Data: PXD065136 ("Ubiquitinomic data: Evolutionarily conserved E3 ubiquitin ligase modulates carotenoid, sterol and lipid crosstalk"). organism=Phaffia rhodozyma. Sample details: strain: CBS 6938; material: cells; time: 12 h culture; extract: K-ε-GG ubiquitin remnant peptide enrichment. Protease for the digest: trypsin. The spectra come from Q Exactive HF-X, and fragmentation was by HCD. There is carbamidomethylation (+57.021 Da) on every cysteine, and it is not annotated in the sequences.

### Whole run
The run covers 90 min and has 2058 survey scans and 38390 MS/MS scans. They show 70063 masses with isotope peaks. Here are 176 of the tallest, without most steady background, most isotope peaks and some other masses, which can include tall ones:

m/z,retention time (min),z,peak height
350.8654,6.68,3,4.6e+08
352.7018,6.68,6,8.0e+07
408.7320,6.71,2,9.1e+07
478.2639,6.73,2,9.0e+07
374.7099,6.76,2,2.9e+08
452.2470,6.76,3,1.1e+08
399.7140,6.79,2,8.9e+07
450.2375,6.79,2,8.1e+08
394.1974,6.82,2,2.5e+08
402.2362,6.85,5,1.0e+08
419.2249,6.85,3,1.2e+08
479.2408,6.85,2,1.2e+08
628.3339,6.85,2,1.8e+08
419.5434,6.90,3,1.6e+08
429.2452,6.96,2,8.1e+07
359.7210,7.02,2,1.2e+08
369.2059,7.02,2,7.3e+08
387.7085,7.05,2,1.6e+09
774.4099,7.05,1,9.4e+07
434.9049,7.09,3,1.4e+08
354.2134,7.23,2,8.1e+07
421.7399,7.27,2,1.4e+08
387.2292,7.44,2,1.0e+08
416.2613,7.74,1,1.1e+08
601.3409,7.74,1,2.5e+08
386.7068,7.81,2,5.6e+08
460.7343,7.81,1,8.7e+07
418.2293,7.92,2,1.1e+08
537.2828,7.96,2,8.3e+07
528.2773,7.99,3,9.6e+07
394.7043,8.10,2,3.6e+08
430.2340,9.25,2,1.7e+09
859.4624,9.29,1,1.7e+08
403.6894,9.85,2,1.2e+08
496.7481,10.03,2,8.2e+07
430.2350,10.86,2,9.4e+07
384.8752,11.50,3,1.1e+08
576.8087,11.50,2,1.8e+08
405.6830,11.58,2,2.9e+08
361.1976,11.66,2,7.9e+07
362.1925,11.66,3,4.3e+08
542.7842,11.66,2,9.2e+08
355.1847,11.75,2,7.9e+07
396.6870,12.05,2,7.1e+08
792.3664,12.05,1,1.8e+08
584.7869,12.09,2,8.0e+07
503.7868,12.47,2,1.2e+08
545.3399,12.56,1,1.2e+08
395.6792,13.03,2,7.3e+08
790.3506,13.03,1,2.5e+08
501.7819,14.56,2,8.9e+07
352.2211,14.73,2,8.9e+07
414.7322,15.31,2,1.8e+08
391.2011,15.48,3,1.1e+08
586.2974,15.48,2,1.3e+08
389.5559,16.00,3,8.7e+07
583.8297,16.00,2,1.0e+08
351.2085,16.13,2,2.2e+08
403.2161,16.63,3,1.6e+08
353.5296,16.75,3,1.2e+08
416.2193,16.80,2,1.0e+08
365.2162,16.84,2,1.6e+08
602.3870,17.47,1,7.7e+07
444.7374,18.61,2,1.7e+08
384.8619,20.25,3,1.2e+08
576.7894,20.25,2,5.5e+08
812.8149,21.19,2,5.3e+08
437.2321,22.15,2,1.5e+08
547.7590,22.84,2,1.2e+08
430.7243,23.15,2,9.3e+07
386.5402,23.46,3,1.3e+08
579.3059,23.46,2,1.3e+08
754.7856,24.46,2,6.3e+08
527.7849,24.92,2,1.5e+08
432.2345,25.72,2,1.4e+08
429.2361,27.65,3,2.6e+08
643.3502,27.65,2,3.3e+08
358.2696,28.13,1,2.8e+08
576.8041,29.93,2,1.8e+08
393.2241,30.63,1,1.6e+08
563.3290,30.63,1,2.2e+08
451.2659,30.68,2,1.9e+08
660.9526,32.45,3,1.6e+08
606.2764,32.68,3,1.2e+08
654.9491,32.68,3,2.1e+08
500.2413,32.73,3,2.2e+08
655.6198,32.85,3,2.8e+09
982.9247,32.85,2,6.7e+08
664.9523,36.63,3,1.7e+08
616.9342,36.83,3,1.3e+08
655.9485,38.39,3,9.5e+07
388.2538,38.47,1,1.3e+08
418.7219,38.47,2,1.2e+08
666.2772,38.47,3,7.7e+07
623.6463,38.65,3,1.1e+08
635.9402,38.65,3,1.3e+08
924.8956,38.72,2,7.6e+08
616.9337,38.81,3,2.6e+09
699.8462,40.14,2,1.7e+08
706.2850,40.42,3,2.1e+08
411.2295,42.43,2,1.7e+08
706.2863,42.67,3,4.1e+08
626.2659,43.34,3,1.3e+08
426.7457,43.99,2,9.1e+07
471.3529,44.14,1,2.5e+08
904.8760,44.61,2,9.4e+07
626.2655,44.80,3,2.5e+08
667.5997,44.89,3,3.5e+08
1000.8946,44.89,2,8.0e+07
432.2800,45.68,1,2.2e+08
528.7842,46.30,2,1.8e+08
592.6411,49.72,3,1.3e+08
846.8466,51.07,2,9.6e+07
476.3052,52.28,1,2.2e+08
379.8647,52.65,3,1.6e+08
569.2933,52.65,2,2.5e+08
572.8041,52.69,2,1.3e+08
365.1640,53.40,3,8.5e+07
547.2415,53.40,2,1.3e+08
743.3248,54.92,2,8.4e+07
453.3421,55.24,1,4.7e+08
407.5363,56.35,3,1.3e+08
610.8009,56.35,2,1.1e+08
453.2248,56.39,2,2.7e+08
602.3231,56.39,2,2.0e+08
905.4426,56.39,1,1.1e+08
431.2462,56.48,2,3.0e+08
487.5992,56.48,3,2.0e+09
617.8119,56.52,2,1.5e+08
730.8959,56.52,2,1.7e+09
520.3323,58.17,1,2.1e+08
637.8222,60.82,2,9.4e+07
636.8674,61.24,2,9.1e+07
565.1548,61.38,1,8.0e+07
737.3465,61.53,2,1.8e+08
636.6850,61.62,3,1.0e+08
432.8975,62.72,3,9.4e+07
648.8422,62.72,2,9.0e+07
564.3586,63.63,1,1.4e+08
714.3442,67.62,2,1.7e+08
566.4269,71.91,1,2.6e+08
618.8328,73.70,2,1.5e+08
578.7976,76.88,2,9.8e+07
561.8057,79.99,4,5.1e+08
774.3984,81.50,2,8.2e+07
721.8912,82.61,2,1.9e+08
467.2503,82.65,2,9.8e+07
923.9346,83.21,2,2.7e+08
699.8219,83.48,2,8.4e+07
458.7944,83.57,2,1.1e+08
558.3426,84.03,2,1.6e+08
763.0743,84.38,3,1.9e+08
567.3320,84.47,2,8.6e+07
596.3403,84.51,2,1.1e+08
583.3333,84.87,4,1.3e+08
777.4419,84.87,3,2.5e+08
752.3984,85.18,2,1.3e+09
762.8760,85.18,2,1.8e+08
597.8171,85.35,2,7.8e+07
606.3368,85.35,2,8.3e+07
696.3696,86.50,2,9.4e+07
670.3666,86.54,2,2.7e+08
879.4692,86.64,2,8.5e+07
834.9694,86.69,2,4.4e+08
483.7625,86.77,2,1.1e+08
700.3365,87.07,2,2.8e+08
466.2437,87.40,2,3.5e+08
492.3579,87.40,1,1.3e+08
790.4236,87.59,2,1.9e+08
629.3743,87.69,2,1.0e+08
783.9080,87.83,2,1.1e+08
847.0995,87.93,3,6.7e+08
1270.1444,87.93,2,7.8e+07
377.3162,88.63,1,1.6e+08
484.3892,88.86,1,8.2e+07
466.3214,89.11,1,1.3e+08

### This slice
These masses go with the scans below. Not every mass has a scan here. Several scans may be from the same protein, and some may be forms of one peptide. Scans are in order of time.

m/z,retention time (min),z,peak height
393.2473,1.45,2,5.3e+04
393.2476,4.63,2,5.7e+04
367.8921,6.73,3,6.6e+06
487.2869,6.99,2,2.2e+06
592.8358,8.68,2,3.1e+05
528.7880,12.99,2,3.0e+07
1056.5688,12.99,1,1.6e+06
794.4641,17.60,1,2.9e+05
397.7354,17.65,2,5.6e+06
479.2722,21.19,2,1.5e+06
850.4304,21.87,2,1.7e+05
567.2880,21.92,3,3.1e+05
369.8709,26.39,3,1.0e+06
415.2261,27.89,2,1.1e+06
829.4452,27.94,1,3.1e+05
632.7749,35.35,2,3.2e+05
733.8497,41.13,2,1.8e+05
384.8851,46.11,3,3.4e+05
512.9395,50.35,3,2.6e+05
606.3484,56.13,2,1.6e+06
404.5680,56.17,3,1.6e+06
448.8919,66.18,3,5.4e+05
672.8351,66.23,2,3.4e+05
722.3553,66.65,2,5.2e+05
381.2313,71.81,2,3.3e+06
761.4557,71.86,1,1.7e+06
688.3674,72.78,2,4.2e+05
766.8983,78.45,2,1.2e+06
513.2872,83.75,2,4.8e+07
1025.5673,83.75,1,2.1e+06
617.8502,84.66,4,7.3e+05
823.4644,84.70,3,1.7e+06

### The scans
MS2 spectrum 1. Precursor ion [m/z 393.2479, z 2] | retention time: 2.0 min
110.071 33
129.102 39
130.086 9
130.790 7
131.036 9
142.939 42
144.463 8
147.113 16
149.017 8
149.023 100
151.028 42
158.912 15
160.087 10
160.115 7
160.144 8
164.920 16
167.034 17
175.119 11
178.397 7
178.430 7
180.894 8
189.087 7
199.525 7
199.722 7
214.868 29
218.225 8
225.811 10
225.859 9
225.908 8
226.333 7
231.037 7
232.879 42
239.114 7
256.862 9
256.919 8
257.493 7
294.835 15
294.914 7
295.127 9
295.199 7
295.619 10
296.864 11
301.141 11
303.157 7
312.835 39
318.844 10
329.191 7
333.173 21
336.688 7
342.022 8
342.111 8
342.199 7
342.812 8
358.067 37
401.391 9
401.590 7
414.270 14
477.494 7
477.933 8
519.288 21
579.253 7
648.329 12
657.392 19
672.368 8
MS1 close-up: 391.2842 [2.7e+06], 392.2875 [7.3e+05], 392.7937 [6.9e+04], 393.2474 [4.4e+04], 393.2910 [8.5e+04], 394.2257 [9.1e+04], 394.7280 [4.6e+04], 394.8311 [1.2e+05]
Fragment annotation: 129.102 = y1-H2O | 130.086 = y1-NH3 | 147.113 = y1 | 414.270 = y4 | 657.392 = y7
Ranking:
1. KTAAPVAK, 90%
From: Histone H1 (A0A0F7SU87, Phaffia rhodozyma)

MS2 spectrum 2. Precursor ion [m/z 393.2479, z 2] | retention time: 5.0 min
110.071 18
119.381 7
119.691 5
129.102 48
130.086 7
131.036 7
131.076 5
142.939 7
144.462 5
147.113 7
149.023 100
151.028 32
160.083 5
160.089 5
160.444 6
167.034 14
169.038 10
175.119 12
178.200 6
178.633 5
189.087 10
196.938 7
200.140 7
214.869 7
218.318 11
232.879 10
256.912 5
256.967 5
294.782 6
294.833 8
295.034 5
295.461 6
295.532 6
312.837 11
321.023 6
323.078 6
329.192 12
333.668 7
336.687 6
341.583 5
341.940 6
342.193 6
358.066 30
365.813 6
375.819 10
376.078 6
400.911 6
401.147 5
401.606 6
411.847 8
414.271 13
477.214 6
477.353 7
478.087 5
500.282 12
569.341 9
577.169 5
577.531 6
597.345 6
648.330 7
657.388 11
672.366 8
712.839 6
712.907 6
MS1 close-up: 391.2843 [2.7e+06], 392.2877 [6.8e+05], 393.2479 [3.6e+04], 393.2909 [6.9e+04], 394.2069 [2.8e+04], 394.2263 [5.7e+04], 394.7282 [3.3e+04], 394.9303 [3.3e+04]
Same precursor as scan 1, but 3 min later. Recurring here: that scan's y1, y4 and y7.
Fragment annotation: 129.102 = y1-H2O | 130.086 = y1-NH3 | 147.113 = y1 | 200.140 = y2-H2O | 414.271 = y4 | 657.388 = y7
Ranking:
1. KTAAPVAK, 90%
From: Histone H1 (A0A0F7SU87, Phaffia rhodozyma)

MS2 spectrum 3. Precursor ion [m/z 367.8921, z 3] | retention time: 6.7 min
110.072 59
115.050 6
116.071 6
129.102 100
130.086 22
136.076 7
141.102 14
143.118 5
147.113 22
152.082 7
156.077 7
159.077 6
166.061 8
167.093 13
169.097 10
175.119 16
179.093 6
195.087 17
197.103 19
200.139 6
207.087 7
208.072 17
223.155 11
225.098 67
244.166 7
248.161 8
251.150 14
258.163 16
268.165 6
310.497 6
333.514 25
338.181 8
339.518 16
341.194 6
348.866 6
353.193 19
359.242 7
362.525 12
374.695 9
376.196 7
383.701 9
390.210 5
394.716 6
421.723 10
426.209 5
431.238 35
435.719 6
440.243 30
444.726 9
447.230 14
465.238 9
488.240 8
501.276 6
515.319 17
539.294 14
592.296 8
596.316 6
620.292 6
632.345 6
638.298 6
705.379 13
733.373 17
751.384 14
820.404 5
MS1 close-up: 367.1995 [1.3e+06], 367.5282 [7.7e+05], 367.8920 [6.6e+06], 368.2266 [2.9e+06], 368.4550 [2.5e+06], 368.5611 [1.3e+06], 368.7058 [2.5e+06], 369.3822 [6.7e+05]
Fragment annotation: 116.071 = y2-NH3++ | 129.102 = y1-H2O | 130.086 = y1-NH3 | 147.113 = y1 | 200.139 = b2 | 248.161 = y2 | 258.163 = y5++ | 515.319 = y5
Ranking:
1. KASTAKPAVTK, 90%
From: Histone H1 (A0A0F7SU87, Phaffia rhodozyma)

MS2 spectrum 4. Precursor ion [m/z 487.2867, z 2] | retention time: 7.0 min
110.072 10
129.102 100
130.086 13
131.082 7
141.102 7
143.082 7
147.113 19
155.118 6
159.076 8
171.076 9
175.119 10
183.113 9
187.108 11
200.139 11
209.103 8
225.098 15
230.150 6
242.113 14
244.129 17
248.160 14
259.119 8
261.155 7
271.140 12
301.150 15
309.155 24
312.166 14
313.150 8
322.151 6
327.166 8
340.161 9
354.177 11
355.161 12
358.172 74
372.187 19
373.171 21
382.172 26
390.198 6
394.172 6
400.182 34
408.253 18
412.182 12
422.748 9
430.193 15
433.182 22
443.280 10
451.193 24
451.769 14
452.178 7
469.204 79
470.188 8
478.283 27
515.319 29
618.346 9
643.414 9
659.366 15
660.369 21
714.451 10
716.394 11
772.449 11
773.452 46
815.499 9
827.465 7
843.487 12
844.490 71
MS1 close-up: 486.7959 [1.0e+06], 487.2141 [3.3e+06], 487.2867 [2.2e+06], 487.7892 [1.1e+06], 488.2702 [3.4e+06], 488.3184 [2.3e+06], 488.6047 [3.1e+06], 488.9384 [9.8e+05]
Compared with scan 3, this peptide measures about 128.10 Da lighter. The peaks in common include that scan's y1, y2 and y5.
Fragment annotation: 129.102 = y1-H2O | 130.086 = y1-NH3 | 131.082 = a2 | 147.113 = y1 | 159.076 = b2 | 230.150 = y2-H2O | 242.113 = b3-H2O | 248.160 = y2 | 313.150 = b4-H2O | 408.253 = y8++ | 451.769 = y9++ | 478.283 = precursor-H2O++ | 515.319 = y5 | 643.414 = y6 | 714.451 = y7 | 815.499 = y8 | 827.465 = b9
Ranking:
1. ASTAKPAVTK, 99%
From: Histone H1 (A0A0F7SU87, Phaffia rhodozyma)

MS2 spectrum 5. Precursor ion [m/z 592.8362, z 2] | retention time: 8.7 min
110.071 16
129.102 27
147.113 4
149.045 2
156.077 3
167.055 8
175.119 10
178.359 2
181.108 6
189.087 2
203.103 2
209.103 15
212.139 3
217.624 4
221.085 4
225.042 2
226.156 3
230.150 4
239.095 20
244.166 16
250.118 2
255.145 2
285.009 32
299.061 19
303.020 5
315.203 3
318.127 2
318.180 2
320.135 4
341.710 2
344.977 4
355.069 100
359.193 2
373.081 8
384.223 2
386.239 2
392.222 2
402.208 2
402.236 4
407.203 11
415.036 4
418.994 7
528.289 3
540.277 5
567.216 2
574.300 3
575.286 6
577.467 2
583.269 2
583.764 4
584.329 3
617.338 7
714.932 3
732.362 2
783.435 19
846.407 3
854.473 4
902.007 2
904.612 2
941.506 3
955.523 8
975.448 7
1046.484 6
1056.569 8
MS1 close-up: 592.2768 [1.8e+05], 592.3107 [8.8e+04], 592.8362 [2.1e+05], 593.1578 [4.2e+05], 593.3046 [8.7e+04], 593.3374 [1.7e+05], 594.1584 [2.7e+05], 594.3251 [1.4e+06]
Fragment annotation: 129.102 = y1-H2O | 147.113 = y1 | 212.139 = b2-H2O | 226.156 = y2-H2O | 230.150 = b2 | 244.166 = y2 | 315.203 = y3 | 384.223 = b4-H2O | 386.239 = y4 | 392.222 = y9++ | 402.236 = b4 | 783.435 = y9 | 854.473 = y10 | 941.506 = b11 | 955.523 = y11 | 1056.569 = y12
Ranking:
1. KTTAPATGAAAPK, 99%
From: Histone H1 (A0A0F7SU87, Phaffia rhodozyma)

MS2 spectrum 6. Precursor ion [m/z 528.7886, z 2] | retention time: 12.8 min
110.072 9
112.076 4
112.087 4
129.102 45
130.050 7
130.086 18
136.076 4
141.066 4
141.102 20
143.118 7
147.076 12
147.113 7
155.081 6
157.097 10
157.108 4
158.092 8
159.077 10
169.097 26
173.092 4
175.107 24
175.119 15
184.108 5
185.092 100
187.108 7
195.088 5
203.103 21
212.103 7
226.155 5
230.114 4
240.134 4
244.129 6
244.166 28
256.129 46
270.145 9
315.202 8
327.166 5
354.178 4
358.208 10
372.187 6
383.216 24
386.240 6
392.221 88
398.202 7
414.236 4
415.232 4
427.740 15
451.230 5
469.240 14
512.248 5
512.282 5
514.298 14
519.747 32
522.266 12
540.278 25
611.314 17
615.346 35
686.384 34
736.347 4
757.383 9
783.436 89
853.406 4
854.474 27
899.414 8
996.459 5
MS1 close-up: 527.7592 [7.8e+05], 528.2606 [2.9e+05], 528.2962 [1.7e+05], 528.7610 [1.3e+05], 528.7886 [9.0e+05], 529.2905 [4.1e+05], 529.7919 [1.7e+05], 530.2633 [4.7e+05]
Compared with scan 5, this peptide measures about 128.10 Da lighter. Shared peaks include scan 5's y1, y2, y3, y4, y9, y9++ and y10.
Fragment annotation: 129.102 = y1-H2O | 130.086 = y1-NH3 | 141.066 = int(TG-H2O) | 141.102 = int(AP-CO) | 147.113 = y1 | 155.081 = int(TA-H2O) | 159.077 = int(TG) | 169.097 = int(AP) | 173.092 = int(TA) | 175.107 = a2 | 185.092 = b2-H2O | 203.103 = b2 | 212.103 = int(ATG-H2O) | 226.155 = y2-H2O | 230.114 = int(ATG) | 240.134 = int(APA) | 244.166 = y2 | 256.129 = b3-H2O | 270.145 = int(TAP) | 315.202 = y3 | 327.166 = int(PATG) | 383.216 = y9-H2O++ | 386.240 = y4 | 392.221 = y9++ | 398.202 = int(PATGA) | 427.740 = y10++ | 469.240 = int(PATGAA) | 514.298 = y6 | 615.346 = y7 | 686.384 = y8 | 783.436 = y9 | 854.474 = y10
Ranking:
1. TTAPATGAAAPK, 99%
From: Histone H1 (A0A0F7SU87, Phaffia rhodozyma)

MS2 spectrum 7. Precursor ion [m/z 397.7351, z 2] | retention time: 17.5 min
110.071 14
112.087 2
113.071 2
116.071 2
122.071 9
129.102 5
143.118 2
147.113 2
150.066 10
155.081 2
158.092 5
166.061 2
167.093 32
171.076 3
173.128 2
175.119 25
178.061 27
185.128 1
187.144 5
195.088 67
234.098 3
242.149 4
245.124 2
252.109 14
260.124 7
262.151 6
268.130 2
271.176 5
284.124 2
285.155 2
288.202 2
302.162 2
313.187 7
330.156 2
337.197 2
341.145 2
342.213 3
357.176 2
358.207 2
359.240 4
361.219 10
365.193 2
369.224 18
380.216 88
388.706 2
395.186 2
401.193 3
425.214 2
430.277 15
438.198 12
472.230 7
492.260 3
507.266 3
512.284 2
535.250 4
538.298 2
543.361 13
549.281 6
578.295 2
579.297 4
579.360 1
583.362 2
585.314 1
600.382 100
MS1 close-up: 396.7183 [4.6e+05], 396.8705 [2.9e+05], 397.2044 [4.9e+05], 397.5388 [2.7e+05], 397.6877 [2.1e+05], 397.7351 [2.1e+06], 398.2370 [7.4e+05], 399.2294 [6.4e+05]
Fragment annotation: 110.071 = imm H | 112.087 = imm R-NH3 | 158.092 = y1-NH3 | 167.093 = a2 | 175.119 = y1 | 185.128 = int(LA) | 195.088 = b2 | 234.098 = b3-H2O | 242.149 = int(GLA) | 252.109 = b3 | 271.176 = y2-NH3 | 288.202 = y2 | 313.187 = int(GLAA) | 337.197 = a4 | 342.213 = y3-NH3 | 359.240 = y3 | 365.193 = b4 | 369.224 = y7++ | 430.277 = y4 | 507.266 = b6 | 543.361 = y5 | 600.382 = y6
Ranking:
1. GHGLAAIR, 99%
From: histidinol-phosphate transaminase (A0A0F7SUF0, Phaffia rhodozyma)

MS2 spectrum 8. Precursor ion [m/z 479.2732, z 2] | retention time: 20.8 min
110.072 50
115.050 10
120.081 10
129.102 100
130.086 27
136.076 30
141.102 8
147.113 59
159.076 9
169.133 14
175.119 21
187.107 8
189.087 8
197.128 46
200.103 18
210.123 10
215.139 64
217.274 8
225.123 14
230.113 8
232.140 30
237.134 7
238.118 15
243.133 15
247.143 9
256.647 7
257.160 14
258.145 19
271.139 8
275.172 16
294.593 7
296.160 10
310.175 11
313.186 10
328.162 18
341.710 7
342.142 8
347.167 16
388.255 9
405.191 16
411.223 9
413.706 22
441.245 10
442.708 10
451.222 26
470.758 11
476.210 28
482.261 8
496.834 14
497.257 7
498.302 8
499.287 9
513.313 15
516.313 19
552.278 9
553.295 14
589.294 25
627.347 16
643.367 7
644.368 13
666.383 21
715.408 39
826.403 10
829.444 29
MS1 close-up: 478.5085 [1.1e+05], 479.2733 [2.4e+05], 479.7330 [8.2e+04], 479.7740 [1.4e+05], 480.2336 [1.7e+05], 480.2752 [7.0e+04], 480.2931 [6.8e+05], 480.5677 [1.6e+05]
Fragment annotation: 129.102 = y1-H2O | 130.086 = y1-NH3 | 136.076 = imm Y | 147.113 = y1 | 310.175 = y2 | 411.223 = y3 | 470.758 = precursor-NH3++ | 482.261 = y4 | 553.295 = y5 | 666.383 = y6 | 829.444 = y7
Ranking:
1. KYLAATYK, 99%
From: Histone H1 (A0A0F7SU87, Phaffia rhodozyma)
Another precursor seems to contribute: ELAQQIQK (2+, m/z 479.27): 243.133 = b2 | 275.172 = y2 | 388.255 = y3 | 516.313 = y4 | 644.368 = y5 | 715.408 = y6

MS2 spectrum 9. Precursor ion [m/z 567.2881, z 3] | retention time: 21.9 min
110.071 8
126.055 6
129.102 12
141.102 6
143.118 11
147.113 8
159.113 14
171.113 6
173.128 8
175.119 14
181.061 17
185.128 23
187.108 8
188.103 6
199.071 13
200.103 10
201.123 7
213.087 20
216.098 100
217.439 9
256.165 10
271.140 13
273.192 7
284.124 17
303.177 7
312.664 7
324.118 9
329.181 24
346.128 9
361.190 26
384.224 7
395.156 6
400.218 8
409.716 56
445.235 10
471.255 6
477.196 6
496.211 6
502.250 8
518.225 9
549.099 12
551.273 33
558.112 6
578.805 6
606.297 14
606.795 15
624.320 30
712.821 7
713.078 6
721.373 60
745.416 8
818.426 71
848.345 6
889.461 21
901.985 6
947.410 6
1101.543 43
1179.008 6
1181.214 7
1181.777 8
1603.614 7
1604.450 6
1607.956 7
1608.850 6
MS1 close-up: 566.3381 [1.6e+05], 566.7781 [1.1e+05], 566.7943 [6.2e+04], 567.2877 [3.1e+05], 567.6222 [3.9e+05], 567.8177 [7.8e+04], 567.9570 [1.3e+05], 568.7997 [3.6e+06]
Fragment annotation: 110.071 = imm H | 175.119 = y1 | 185.128 = int(LA) | 188.103 = a2 | 199.071 = b2-NH3 | 200.103 = int(AQ) | 213.087 = int(PD) | 216.098 = b2 | 256.165 = int(LAA) | 271.140 = int(AAQ) | 284.124 = int(PDA) | 303.177 = y2 | 312.664 = y5++ | 329.181 = b3 | 361.190 = y6++ | 384.224 = int(QLAA) | 400.218 = b4 | 409.716 = y7++ | 445.235 = y8++ | 471.255 = b5 | 551.273 = y10++ | 606.297 = y11-H2O++ | 606.795 = y11-NH3++ | 624.320 = y5 | 721.373 = y6 | 818.426 = y7 | 889.461 = y8 | 1101.543 = y10
Ranking:
1. SQLAAQPDAPPPSHQR, 99%
From: Ubiquitin domain (A0A0F7SS98, Phaffia rhodozyma)

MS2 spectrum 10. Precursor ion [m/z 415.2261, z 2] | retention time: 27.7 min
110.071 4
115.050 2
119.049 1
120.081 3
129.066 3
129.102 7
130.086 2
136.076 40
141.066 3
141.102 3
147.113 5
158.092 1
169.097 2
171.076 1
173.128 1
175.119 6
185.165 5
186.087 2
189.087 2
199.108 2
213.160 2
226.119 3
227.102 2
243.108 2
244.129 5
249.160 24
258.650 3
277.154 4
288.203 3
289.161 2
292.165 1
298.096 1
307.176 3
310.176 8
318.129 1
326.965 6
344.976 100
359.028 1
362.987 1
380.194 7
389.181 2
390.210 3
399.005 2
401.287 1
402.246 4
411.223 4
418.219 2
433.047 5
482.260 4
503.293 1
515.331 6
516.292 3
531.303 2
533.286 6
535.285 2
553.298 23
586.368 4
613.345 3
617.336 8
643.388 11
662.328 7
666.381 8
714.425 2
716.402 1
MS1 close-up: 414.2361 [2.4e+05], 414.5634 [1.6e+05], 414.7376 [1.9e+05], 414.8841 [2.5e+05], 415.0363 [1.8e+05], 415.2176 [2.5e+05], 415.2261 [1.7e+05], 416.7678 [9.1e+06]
Compared with scan 8, the neutral mass is about 128.09 Da lighter. Shared peaks include that scan's y1, y2, y3, y4, y5 and y6.
Fragment annotation: 129.102 = y1-H2O | 130.086 = y1-NH3 | 136.076 = imm Y | 147.113 = y1 | 226.119 = int(AAT-H2O) | 244.129 = int(AAT) | 249.160 = a2 | 277.154 = b2 | 292.165 = y2-H2O | 310.176 = y2 | 411.223 = y3 | 482.260 = y4 | 535.285 = y5-H2O | 553.298 = y5 | 666.381 = y6
Ranking:
1. YLAATYK, 99%
From: Histone H1 (A0A0F7SU87, Phaffia rhodozyma)
Another precursor seems to contribute: APEMLGGR (2+, m/z 415.71): 169.097 = b2 | 175.119 = y1 | 289.161 = y3 | 402.246 = y4 | 533.286 = y5 | 662.328 = y6

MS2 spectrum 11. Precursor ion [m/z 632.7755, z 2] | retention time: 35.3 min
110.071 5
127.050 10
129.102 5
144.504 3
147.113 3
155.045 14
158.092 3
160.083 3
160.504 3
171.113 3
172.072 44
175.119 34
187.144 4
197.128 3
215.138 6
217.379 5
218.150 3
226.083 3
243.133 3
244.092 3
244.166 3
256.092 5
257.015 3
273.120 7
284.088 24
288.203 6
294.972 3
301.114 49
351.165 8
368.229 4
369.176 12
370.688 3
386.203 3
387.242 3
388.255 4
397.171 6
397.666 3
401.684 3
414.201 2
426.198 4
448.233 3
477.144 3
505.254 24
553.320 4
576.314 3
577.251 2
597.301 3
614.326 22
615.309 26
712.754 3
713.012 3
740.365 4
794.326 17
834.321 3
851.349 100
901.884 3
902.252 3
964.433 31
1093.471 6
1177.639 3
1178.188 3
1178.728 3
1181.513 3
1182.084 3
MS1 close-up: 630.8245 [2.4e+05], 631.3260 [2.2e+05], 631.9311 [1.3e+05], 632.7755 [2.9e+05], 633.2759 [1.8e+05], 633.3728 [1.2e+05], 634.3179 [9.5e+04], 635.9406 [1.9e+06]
Fragment annotation: 155.045 = b2-NH3 | 158.092 = y1-NH3 | 171.113 = int(LG) | 172.072 = b2 | 175.119 = y1 | 215.138 = int(EL-CO) | 226.083 = int(NE-H2O) | 243.133 = int(EL) | 244.092 = int(NE) | 273.120 = a3 | 284.088 = b3-NH3 | 288.203 = y2 | 301.114 = b3 | 386.203 = a4 | 397.171 = b4-NH3 | 397.666 = y6++ | 414.201 = b4 | 448.233 = y3 | 505.254 = y4 | 794.326 = y6 | 834.321 = y7-NH3 | 851.349 = y7 | 964.433 = y8 | 1093.471 = y9
Ranking:
1. GNELGCEGCLR, 99%
From: histidinol-phosphate transaminase (A0A0F7SUF0, Phaffia rhodozyma)

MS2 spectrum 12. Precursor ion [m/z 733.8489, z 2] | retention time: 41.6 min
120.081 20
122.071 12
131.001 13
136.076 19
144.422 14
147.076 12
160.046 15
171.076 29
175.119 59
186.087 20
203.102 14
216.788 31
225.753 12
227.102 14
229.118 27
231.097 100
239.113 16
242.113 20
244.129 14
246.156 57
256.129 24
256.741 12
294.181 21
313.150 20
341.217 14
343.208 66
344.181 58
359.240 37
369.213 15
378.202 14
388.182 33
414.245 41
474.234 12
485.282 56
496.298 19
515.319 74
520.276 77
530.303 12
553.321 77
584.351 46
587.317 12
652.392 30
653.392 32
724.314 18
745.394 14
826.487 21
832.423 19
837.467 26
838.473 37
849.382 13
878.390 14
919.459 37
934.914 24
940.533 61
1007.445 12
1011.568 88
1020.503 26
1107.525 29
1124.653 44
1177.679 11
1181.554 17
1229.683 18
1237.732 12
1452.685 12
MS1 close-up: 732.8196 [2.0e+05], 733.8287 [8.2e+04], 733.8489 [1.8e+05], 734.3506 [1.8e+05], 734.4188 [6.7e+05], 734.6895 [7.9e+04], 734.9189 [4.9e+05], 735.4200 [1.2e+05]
Fragment annotation: 175.119 = y1 | 229.118 = b2 | 246.156 = y2 | 359.240 = y3 | 530.303 = y5 | 745.394 = y7 | 832.423 = y8 | 919.459 = y9 | 1020.503 = y10
Ranking:
1. LDMSTSSNTGNLAR, 99%
From: Histone H1 (A0A0F7SU87, Phaffia rhodozyma)

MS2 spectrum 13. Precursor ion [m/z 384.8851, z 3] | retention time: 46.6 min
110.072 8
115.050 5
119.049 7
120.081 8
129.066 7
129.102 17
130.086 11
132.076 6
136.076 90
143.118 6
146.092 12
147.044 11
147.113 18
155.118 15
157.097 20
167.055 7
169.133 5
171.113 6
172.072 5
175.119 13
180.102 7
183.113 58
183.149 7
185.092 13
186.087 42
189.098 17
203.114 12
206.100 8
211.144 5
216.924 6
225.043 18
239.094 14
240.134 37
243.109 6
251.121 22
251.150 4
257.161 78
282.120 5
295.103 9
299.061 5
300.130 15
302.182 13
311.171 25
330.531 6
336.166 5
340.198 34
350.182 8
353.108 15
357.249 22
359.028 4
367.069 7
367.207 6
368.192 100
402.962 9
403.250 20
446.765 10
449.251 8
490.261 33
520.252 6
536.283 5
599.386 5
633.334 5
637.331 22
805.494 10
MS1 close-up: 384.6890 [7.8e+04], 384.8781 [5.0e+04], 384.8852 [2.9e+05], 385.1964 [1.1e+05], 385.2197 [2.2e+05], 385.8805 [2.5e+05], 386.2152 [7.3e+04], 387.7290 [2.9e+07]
Fragment annotation: 110.072 = imm H | 129.102 = y1-H2O | 130.086 = y1-NH3 | 136.076 = imm Y | 147.113 = y1 | 330.531 = y9+++ | 357.249 = y3 | 403.250 = y7++ | 446.765 = y8++ | 805.494 = y7
Ranking:
1. YPSPTHIPIK, 90%
From: histidinol-phosphate transaminase (A0A0F7SUF0, Phaffia rhodozyma)

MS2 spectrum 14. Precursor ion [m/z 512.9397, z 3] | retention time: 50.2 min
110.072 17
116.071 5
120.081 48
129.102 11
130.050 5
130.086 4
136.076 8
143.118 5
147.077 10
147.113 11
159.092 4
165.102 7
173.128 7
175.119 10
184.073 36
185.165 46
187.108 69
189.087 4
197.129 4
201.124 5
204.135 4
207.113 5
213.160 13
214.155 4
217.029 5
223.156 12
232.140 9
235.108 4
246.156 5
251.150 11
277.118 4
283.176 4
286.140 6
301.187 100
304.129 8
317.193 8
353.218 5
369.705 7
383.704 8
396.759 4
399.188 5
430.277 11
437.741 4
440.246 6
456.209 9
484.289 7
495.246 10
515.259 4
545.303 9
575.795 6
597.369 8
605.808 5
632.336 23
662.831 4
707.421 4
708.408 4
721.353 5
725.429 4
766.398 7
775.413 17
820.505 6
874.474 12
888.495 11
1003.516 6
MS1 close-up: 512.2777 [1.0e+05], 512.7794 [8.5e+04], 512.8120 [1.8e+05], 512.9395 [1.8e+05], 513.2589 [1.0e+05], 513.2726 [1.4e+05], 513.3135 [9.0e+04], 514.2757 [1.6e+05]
Fragment annotation: 120.081 = imm F | 175.119 = y1 | 185.165 = a2 | 213.160 = b2 | 246.156 = y2 | 317.193 = y3 | 430.277 = y4 | 437.741 = y7++ | 545.303 = y5 | 575.795 = y9++ | 632.336 = y6 | 662.831 = y11++ | 874.474 = y7 | 1003.516 = y8
Ranking:
1. LVSSFEK[GG]SDLAAR, 99%
From: Transporter, ABC superfamily (Breast cancer resistance protein) (A0A0F7SPT9, Phaffia rhodozyma)

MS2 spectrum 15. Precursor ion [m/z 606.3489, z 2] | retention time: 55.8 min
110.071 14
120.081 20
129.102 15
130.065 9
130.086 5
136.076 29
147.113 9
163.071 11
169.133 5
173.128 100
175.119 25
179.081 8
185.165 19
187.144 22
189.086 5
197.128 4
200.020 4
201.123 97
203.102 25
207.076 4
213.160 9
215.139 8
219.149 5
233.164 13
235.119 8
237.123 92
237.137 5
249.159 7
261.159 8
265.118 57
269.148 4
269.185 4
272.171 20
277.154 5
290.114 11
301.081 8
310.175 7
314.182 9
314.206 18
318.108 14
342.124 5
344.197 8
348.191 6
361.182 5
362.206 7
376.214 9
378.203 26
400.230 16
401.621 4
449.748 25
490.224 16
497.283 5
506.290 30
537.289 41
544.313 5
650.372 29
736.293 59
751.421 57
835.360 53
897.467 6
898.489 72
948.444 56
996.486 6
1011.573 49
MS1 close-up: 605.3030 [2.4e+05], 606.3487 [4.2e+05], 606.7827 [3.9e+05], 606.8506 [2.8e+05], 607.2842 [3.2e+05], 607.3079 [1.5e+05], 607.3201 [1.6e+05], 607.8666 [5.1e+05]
Fragment annotation: 110.071 = imm H | 120.081 = imm F | 173.128 = a2 | 175.119 = y1 | 185.165 = int(VI-CO) | 187.144 = int(TI-CO) | 197.128 = int(TI-H2O) | 201.123 = b2 | 213.160 = int(VI) | 215.139 = int(TI) | 233.164 = int(IF-CO) | 261.159 = int(IF) | 272.171 = y2 | 314.206 = b3 | 344.197 = int(IFT-H2O) | 362.206 = int(IFT) | 376.214 = y6++ | 400.230 = y3 | 449.748 = y7++ | 497.283 = y8-H2O++ | 506.290 = y8++ | 537.289 = y4 | 544.313 = b5-H2O | 650.372 = y5 | 751.421 = y6 | 898.489 = y7 | 1011.573 = y8
Ranking:
1. TVIFTIHQPR, 99%
From: Transporter, ABC superfamily (Breast cancer resistance protein) (A0A0F7SPT9, Phaffia rhodozyma)

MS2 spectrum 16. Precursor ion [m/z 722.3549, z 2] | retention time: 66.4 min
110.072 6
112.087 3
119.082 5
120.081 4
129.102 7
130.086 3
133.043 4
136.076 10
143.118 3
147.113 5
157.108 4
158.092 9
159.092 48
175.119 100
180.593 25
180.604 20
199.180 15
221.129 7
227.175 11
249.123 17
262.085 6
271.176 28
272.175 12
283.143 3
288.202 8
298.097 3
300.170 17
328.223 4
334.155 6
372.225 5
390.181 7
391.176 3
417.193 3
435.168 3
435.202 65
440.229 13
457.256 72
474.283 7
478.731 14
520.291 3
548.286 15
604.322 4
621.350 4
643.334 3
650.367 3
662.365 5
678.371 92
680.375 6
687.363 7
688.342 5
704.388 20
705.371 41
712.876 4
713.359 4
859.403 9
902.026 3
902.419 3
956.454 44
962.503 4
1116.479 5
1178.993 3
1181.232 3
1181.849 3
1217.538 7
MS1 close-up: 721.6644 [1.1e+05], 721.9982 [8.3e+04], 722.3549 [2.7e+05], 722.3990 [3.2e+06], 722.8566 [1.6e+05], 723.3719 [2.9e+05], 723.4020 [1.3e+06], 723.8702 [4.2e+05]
Fragment annotation: 129.102 = y1-H2O | 130.086 = y1-NH3 | 133.043 = imm C(cam) | 136.076 = imm Y | 147.113 = y1 | 199.180 = a2 | 227.175 = b2 | 328.223 = b3 | 478.731 = y8++ | 859.403 = y7 | 956.454 = y8 | 1116.479 = y9 | 1217.538 = y10
Ranking:
1. ILTCPPTYGMYK, 90%
From: histidinol-phosphate transaminase (A0A0F7SUF0, Phaffia rhodozyma)

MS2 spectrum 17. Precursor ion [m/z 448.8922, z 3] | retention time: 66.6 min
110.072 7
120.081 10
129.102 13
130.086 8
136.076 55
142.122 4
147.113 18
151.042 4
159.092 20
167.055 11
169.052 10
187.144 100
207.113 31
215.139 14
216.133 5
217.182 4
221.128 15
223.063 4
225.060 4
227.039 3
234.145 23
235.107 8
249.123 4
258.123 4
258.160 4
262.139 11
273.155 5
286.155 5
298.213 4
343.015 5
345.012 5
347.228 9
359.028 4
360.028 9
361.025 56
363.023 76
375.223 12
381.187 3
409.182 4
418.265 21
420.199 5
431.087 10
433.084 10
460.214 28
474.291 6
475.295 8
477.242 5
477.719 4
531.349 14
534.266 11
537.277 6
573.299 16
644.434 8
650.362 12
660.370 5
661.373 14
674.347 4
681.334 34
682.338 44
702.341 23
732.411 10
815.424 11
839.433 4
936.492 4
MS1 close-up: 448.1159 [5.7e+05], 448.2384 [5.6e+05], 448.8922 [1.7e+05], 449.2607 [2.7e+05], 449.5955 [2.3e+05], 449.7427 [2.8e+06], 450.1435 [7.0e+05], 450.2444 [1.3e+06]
Fragment annotation: 110.072 = imm H | 120.081 = imm F | 129.102 = y1-H2O | 130.086 = y1-NH3 | 147.113 = y1 | 381.187 = a4 | 409.182 = b4 | 477.719 = b9++ | 537.277 = y9++ | 839.433 = y7 | 936.492 = y8
Ranking:
1. PSSHPSFVDMIK, 85%
From: Histone H1 (A0A0F7SU87, Phaffia rhodozyma)

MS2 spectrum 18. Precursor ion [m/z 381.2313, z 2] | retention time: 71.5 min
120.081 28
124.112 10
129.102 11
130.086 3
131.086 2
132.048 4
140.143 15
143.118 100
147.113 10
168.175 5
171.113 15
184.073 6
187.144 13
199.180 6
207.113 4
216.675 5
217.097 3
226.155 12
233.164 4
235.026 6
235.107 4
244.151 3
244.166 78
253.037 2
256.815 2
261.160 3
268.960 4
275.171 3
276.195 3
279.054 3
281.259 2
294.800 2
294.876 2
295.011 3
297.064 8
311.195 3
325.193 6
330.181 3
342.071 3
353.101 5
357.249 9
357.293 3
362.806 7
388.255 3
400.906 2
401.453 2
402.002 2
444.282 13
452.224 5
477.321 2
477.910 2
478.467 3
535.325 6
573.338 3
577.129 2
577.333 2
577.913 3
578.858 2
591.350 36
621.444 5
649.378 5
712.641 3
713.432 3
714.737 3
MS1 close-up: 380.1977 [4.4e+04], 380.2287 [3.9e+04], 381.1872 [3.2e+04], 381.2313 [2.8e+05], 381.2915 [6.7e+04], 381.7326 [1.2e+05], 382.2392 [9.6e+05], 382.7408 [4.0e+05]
Fragment annotation: 120.081 = imm F | 129.102 = y1-H2O | 130.086 = y1-NH3 | 143.118 = a2 | 147.113 = y1 | 171.113 = b2 | 207.113 = int(FS-CO) | 217.097 = int(FS-H2O) | 226.155 = y2-H2O | 233.164 = int(IF-CO) | 235.107 = int(FS) | 244.166 = y2 | 261.160 = int(IF) | 357.249 = y3 | 444.282 = y4 | 573.338 = y5-H2O | 591.350 = y5
Ranking:
1. GIFSLPK, 90%
From: Histone H1 (A0A0F7SU87, Phaffia rhodozyma)

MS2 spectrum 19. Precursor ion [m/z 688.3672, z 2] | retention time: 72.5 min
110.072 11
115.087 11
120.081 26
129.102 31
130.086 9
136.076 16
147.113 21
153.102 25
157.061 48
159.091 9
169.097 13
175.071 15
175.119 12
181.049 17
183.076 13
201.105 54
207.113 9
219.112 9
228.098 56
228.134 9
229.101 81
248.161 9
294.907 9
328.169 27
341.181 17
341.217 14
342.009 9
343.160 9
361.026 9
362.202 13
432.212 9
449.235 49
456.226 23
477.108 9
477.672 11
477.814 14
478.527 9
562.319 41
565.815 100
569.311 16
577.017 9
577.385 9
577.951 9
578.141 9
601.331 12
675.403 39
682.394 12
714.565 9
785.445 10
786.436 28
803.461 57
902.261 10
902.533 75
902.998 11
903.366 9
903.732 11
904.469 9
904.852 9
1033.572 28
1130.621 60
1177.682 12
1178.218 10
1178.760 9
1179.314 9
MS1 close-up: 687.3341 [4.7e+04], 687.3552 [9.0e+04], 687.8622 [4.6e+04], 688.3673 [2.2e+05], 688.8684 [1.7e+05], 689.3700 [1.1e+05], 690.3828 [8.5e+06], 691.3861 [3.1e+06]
Fragment annotation: 129.102 = y1-H2O | 130.086 = y1-NH3 | 147.113 = y1 | 157.061 = b2-H2O | 169.097 = int(AP) | 175.071 = b2 | 201.105 = int(PM-CO) | 228.098 = b3-H2O | 228.134 = int(VQ) | 229.101 = int(PM) | 248.161 = y2 | 328.169 = int(PMV) | 341.217 = int(VQI) | 343.160 = b4 | 362.202 = y3 | 432.212 = y4-NH3 | 449.235 = y4 | 456.226 = int(PMVQ) | 562.319 = y5 | 565.815 = y10++ | 569.311 = int(PMVQI) | 601.331 = y11++ | 675.403 = y6 | 682.394 = int(PMVQIL) | 785.445 = y7-H2O | 786.436 = y7-NH3 | 803.461 = y7 | 902.533 = y8 | 1033.572 = y9 | 1130.621 = y10
Ranking:
1. SSAPMVQILSNTK, 99%
From: histidinol-phosphate transaminase (A0A0F7SUF0, Phaffia rhodozyma)

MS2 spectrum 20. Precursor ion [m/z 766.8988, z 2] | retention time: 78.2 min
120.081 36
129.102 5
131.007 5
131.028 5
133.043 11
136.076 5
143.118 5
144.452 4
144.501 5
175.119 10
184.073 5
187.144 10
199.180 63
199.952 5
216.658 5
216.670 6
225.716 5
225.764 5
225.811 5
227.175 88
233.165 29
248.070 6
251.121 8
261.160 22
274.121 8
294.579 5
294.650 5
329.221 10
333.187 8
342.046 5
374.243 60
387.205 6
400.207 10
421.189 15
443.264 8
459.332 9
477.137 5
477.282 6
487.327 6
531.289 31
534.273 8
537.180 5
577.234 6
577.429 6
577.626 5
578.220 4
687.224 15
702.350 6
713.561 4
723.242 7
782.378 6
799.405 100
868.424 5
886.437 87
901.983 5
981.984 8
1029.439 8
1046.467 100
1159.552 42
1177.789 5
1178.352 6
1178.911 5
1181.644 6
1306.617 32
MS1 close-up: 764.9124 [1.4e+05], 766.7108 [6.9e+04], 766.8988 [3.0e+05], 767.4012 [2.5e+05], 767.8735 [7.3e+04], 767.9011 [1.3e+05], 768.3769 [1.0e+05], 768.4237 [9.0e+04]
Fragment annotation: 120.081 = imm F | 133.043 = imm C(cam) | 175.119 = y1 | 199.180 = a2 | 227.175 = b2 | 233.165 = int(IF-CO) | 248.070 = int(CS) | 261.160 = int(IF) | 274.121 = int(LC) | 333.187 = y3 | 374.243 = b3 | 400.207 = y8++ | 421.189 = int(FLC) | 459.332 = a4 | 487.327 = b4 | 531.289 = y5 | 534.273 = int(IFLC) | 702.350 = y7 | 782.378 = y8-NH3 | 799.405 = y8 | 868.424 = y9-H2O | 886.437 = y9 | 1029.439 = y10-NH3 | 1046.467 = y10 | 1159.552 = y11 | 1306.617 = y12
Ranking:
1. LIFLCSPGNPTGTR, 99%
From: histidinol-phosphate transaminase (A0A0F7SUF0, Phaffia rhodozyma)

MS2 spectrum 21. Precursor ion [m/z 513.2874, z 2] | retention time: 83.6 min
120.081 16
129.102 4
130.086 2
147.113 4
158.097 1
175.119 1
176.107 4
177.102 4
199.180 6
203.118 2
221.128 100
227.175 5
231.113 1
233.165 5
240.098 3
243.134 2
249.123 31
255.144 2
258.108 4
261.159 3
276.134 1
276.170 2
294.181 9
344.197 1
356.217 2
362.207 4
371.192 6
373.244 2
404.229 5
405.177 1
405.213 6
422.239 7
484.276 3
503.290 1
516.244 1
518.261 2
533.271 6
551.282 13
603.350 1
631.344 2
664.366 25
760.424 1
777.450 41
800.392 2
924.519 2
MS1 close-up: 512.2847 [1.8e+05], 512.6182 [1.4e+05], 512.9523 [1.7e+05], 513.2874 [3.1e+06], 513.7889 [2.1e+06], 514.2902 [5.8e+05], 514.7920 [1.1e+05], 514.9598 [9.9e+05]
Fragment annotation: 120.081 = imm F | 129.102 = y1-H2O | 130.086 = y1-NH3 | 147.113 = y1 | 199.180 = int(LL-CO) | 221.128 = a2 | 227.175 = int(LL) | 231.113 = b2-H2O | 233.165 = int(FL-CO) | 240.098 = int(EQ-H2O) | 243.134 = int(LE) | 249.123 = b2 | 258.108 = int(EQ) | 261.159 = int(FL) | 276.134 = int(QF) | 276.170 = y2-H2O | 294.181 = y2 | 344.197 = b3-H2O | 356.217 = int(LLE) | 362.207 = b3 | 371.192 = int(LEQ) | 404.229 = y3-H2O | 405.177 = int(EQF) | 405.213 = y3-NH3 | 422.239 = y3 | 484.276 = int(LLEQ) | 518.261 = int(LEQF) | 533.271 = y4-H2O | 551.282 = y4 | 664.366 = y5 | 760.424 = y6-NH3 | 777.450 = y6 | 924.519 = y7
Ranking:
1. TFLLEQFK, 99%
From: histidinol-phosphate transaminase (A0A0F7SUF0, Phaffia rhodozyma)

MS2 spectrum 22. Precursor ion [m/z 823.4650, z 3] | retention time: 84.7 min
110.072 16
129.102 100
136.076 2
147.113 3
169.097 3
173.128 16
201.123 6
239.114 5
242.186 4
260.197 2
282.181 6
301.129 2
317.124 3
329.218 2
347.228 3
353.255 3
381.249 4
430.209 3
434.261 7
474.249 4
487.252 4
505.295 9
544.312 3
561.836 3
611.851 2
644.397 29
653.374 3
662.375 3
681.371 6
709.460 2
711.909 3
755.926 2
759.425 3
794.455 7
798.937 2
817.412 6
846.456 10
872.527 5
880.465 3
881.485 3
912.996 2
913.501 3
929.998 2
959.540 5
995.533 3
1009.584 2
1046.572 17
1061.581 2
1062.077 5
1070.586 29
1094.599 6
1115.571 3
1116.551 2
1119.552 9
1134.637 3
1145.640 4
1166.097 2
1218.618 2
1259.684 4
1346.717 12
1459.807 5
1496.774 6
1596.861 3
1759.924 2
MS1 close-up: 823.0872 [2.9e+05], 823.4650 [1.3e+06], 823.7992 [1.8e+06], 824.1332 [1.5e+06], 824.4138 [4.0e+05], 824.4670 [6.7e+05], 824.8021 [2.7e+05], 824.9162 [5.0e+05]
Fragment annotation: 110.072 = imm H | 129.102 = y1-H2O | 136.076 = imm Y | 147.113 = y1 | 169.097 = int(PA) | 173.128 = a2 | 201.123 = b2 | 242.186 = y2-H2O | 260.197 = y2 | 282.181 = int(PAL) | 301.129 = int(YH) | 329.218 = b3 | 347.228 = y3 | 381.249 = int(PALV) | 434.261 = y4 | 505.295 = b9++ | 544.312 = int(PALVY) | 561.836 = b10++ | 644.397 = y6 | 653.374 = b12-H2O++ | 662.375 = b12++ | 681.371 = int(PALVYH) | 709.460 = b7 | 711.909 = b13++ | 759.425 = y7 | 794.455 = y22+++ | 798.937 = y15++ | 846.456 = y8 | 872.527 = b8 | 880.465 = y16++ | 912.996 = b17++ | 913.501 = b17++ M+1 | 929.998 = y17++ | 959.540 = y9 | 1009.584 = b9 | 1046.572 = y10 | 1061.581 = b20++ | 1062.077 = y20-NH3++ | 1070.586 = y20++ | 1134.637 = y21++ | 1145.640 = y11 | 1259.684 = y12 | 1346.717 = y13 | 1459.807 = y14 | 1596.861 = y15 | 1759.924 = y16
Ranking:
1. SLKPALVYHLSNVSLSDPISSLK, 99%
From: Ubiquitin domain (A0A0F7SS98, Phaffia rhodozyma)

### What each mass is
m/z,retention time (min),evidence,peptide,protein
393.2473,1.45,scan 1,KTAAPVAK,Histone H1 (A0A0F7SU87)
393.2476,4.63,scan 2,KTAAPVAK,Histone H1 (A0A0F7SU87)
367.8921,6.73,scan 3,KASTAKPAVTK,Histone H1 (A0A0F7SU87)
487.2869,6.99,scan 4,ASTAKPAVTK,Histone H1 (A0A0F7SU87)
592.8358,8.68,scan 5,KTTAPATGAAAPK,Histone H1 (A0A0F7SU87)
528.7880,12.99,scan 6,TTAPATGAAAPK,Histone H1 (A0A0F7SU87)
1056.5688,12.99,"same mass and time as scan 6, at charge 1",TTAPATGAAAPK,Histone H1 (A0A0F7SU87)
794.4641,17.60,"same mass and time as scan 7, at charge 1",GHGLAAIR,histidinol-phosphate transaminase (A0A0F7SUF0)
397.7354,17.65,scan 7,GHGLAAIR,histidinol-phosphate transaminase (A0A0F7SUF0)
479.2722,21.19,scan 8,KYLAATYK,Histone H1 (A0A0F7SU87)
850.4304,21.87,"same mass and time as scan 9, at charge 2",SQLAAQPDAPPPSHQR,Ubiquitin domain (A0A0F7SS98)
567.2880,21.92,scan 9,SQLAAQPDAPPPSHQR,Ubiquitin domain (A0A0F7SS98)
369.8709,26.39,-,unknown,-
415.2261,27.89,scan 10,YLAATYK,Histone H1 (A0A0F7SU87)
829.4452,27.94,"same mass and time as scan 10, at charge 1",YLAATYK,Histone H1 (A0A0F7SU87)
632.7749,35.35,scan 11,GNELGCEGCLR,histidinol-phosphate transaminase (A0A0F7SUF0)
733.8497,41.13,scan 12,LDMSTSSNTGNLAR,Histone H1 (A0A0F7SU87)
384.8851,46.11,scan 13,YPSPTHIPIK,histidinol-phosphate transaminase (A0A0F7SUF0)
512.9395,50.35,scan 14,LVSSFEK[GG]SDLAAR,"Transporter, ABC superfamily (Breast cancer resistance protein) (A0A0F7SPT9)"
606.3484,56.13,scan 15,TVIFTIHQPR,"Transporter, ABC superfamily (Breast cancer resistance protein) (A0A0F7SPT9)"
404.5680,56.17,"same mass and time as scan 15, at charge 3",TVIFTIHQPR,"Transporter, ABC superfamily (Breast cancer resistance protein) (A0A0F7SPT9)"
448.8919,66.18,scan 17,PSSHPSFVDMIK,Histone H1 (A0A0F7SU87)
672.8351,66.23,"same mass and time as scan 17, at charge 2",PSSHPSFVDMIK,Histone H1 (A0A0F7SU87)
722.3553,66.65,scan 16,ILTCPPTYGMYK,histidinol-phosphate transaminase (A0A0F7SUF0)
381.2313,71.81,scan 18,GIFSLPK,Histone H1 (A0A0F7SU87)
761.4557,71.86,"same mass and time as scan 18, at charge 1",GIFSLPK,Histone H1 (A0A0F7SU87)
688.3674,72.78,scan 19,SSAPMVQILSNTK,histidinol-phosphate transaminase (A0A0F7SUF0)
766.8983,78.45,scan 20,LIFLCSPGNPTGTR,histidinol-phosphate transaminase (A0A0F7SUF0)
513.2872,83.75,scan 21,TFLLEQFK,histidinol-phosphate transaminase (A0A0F7SUF0)
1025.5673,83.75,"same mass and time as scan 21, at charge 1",TFLLEQFK,histidinol-phosphate transaminase (A0A0F7SUF0)
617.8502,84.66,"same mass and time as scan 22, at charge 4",SLKPALVYHLSNVSLSDPISSLK,Ubiquitin domain (A0A0F7SS98)
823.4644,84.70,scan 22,SLKPALVYHLSNVSLSDPISSLK,Ubiquitin domain (A0A0F7SS98)

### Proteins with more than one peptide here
- Scans 1, 2, 3, 4, 5, 6, 8, 10, 12, 17 and 18: 10 peptides of Histone H1 (A0A0F7SU87, Phaffia rhodozyma). These scans cover residues 6-18, 25-36, 57-78, 87-93 and 153-171 of its 220 residues.
- Scans 7, 11, 13, 16, 19, 20 and 21: 7 peptides of histidinol-phosphate transaminase (A0A0F7SUF0, Phaffia rhodozyma). These scans cover residues 76-85, 125-136, 177-190, 246-253, 259-271, 308-315 and 368-378 of its 399 residues.
- Scans 9 and 22: 2 peptides of Ubiquitin domain (A0A0F7SS98, Phaffia rhodozyma). These scans cover residues 72-110 of its 276 residues.
- Scans 14 and 15: 2 peptides of Transporter, ABC superfamily (Breast cancer resistance protein) (A0A0F7SPT9, Phaffia rhodozyma). These scans cover residues 631-640 and 787-799 of its 1116 residues.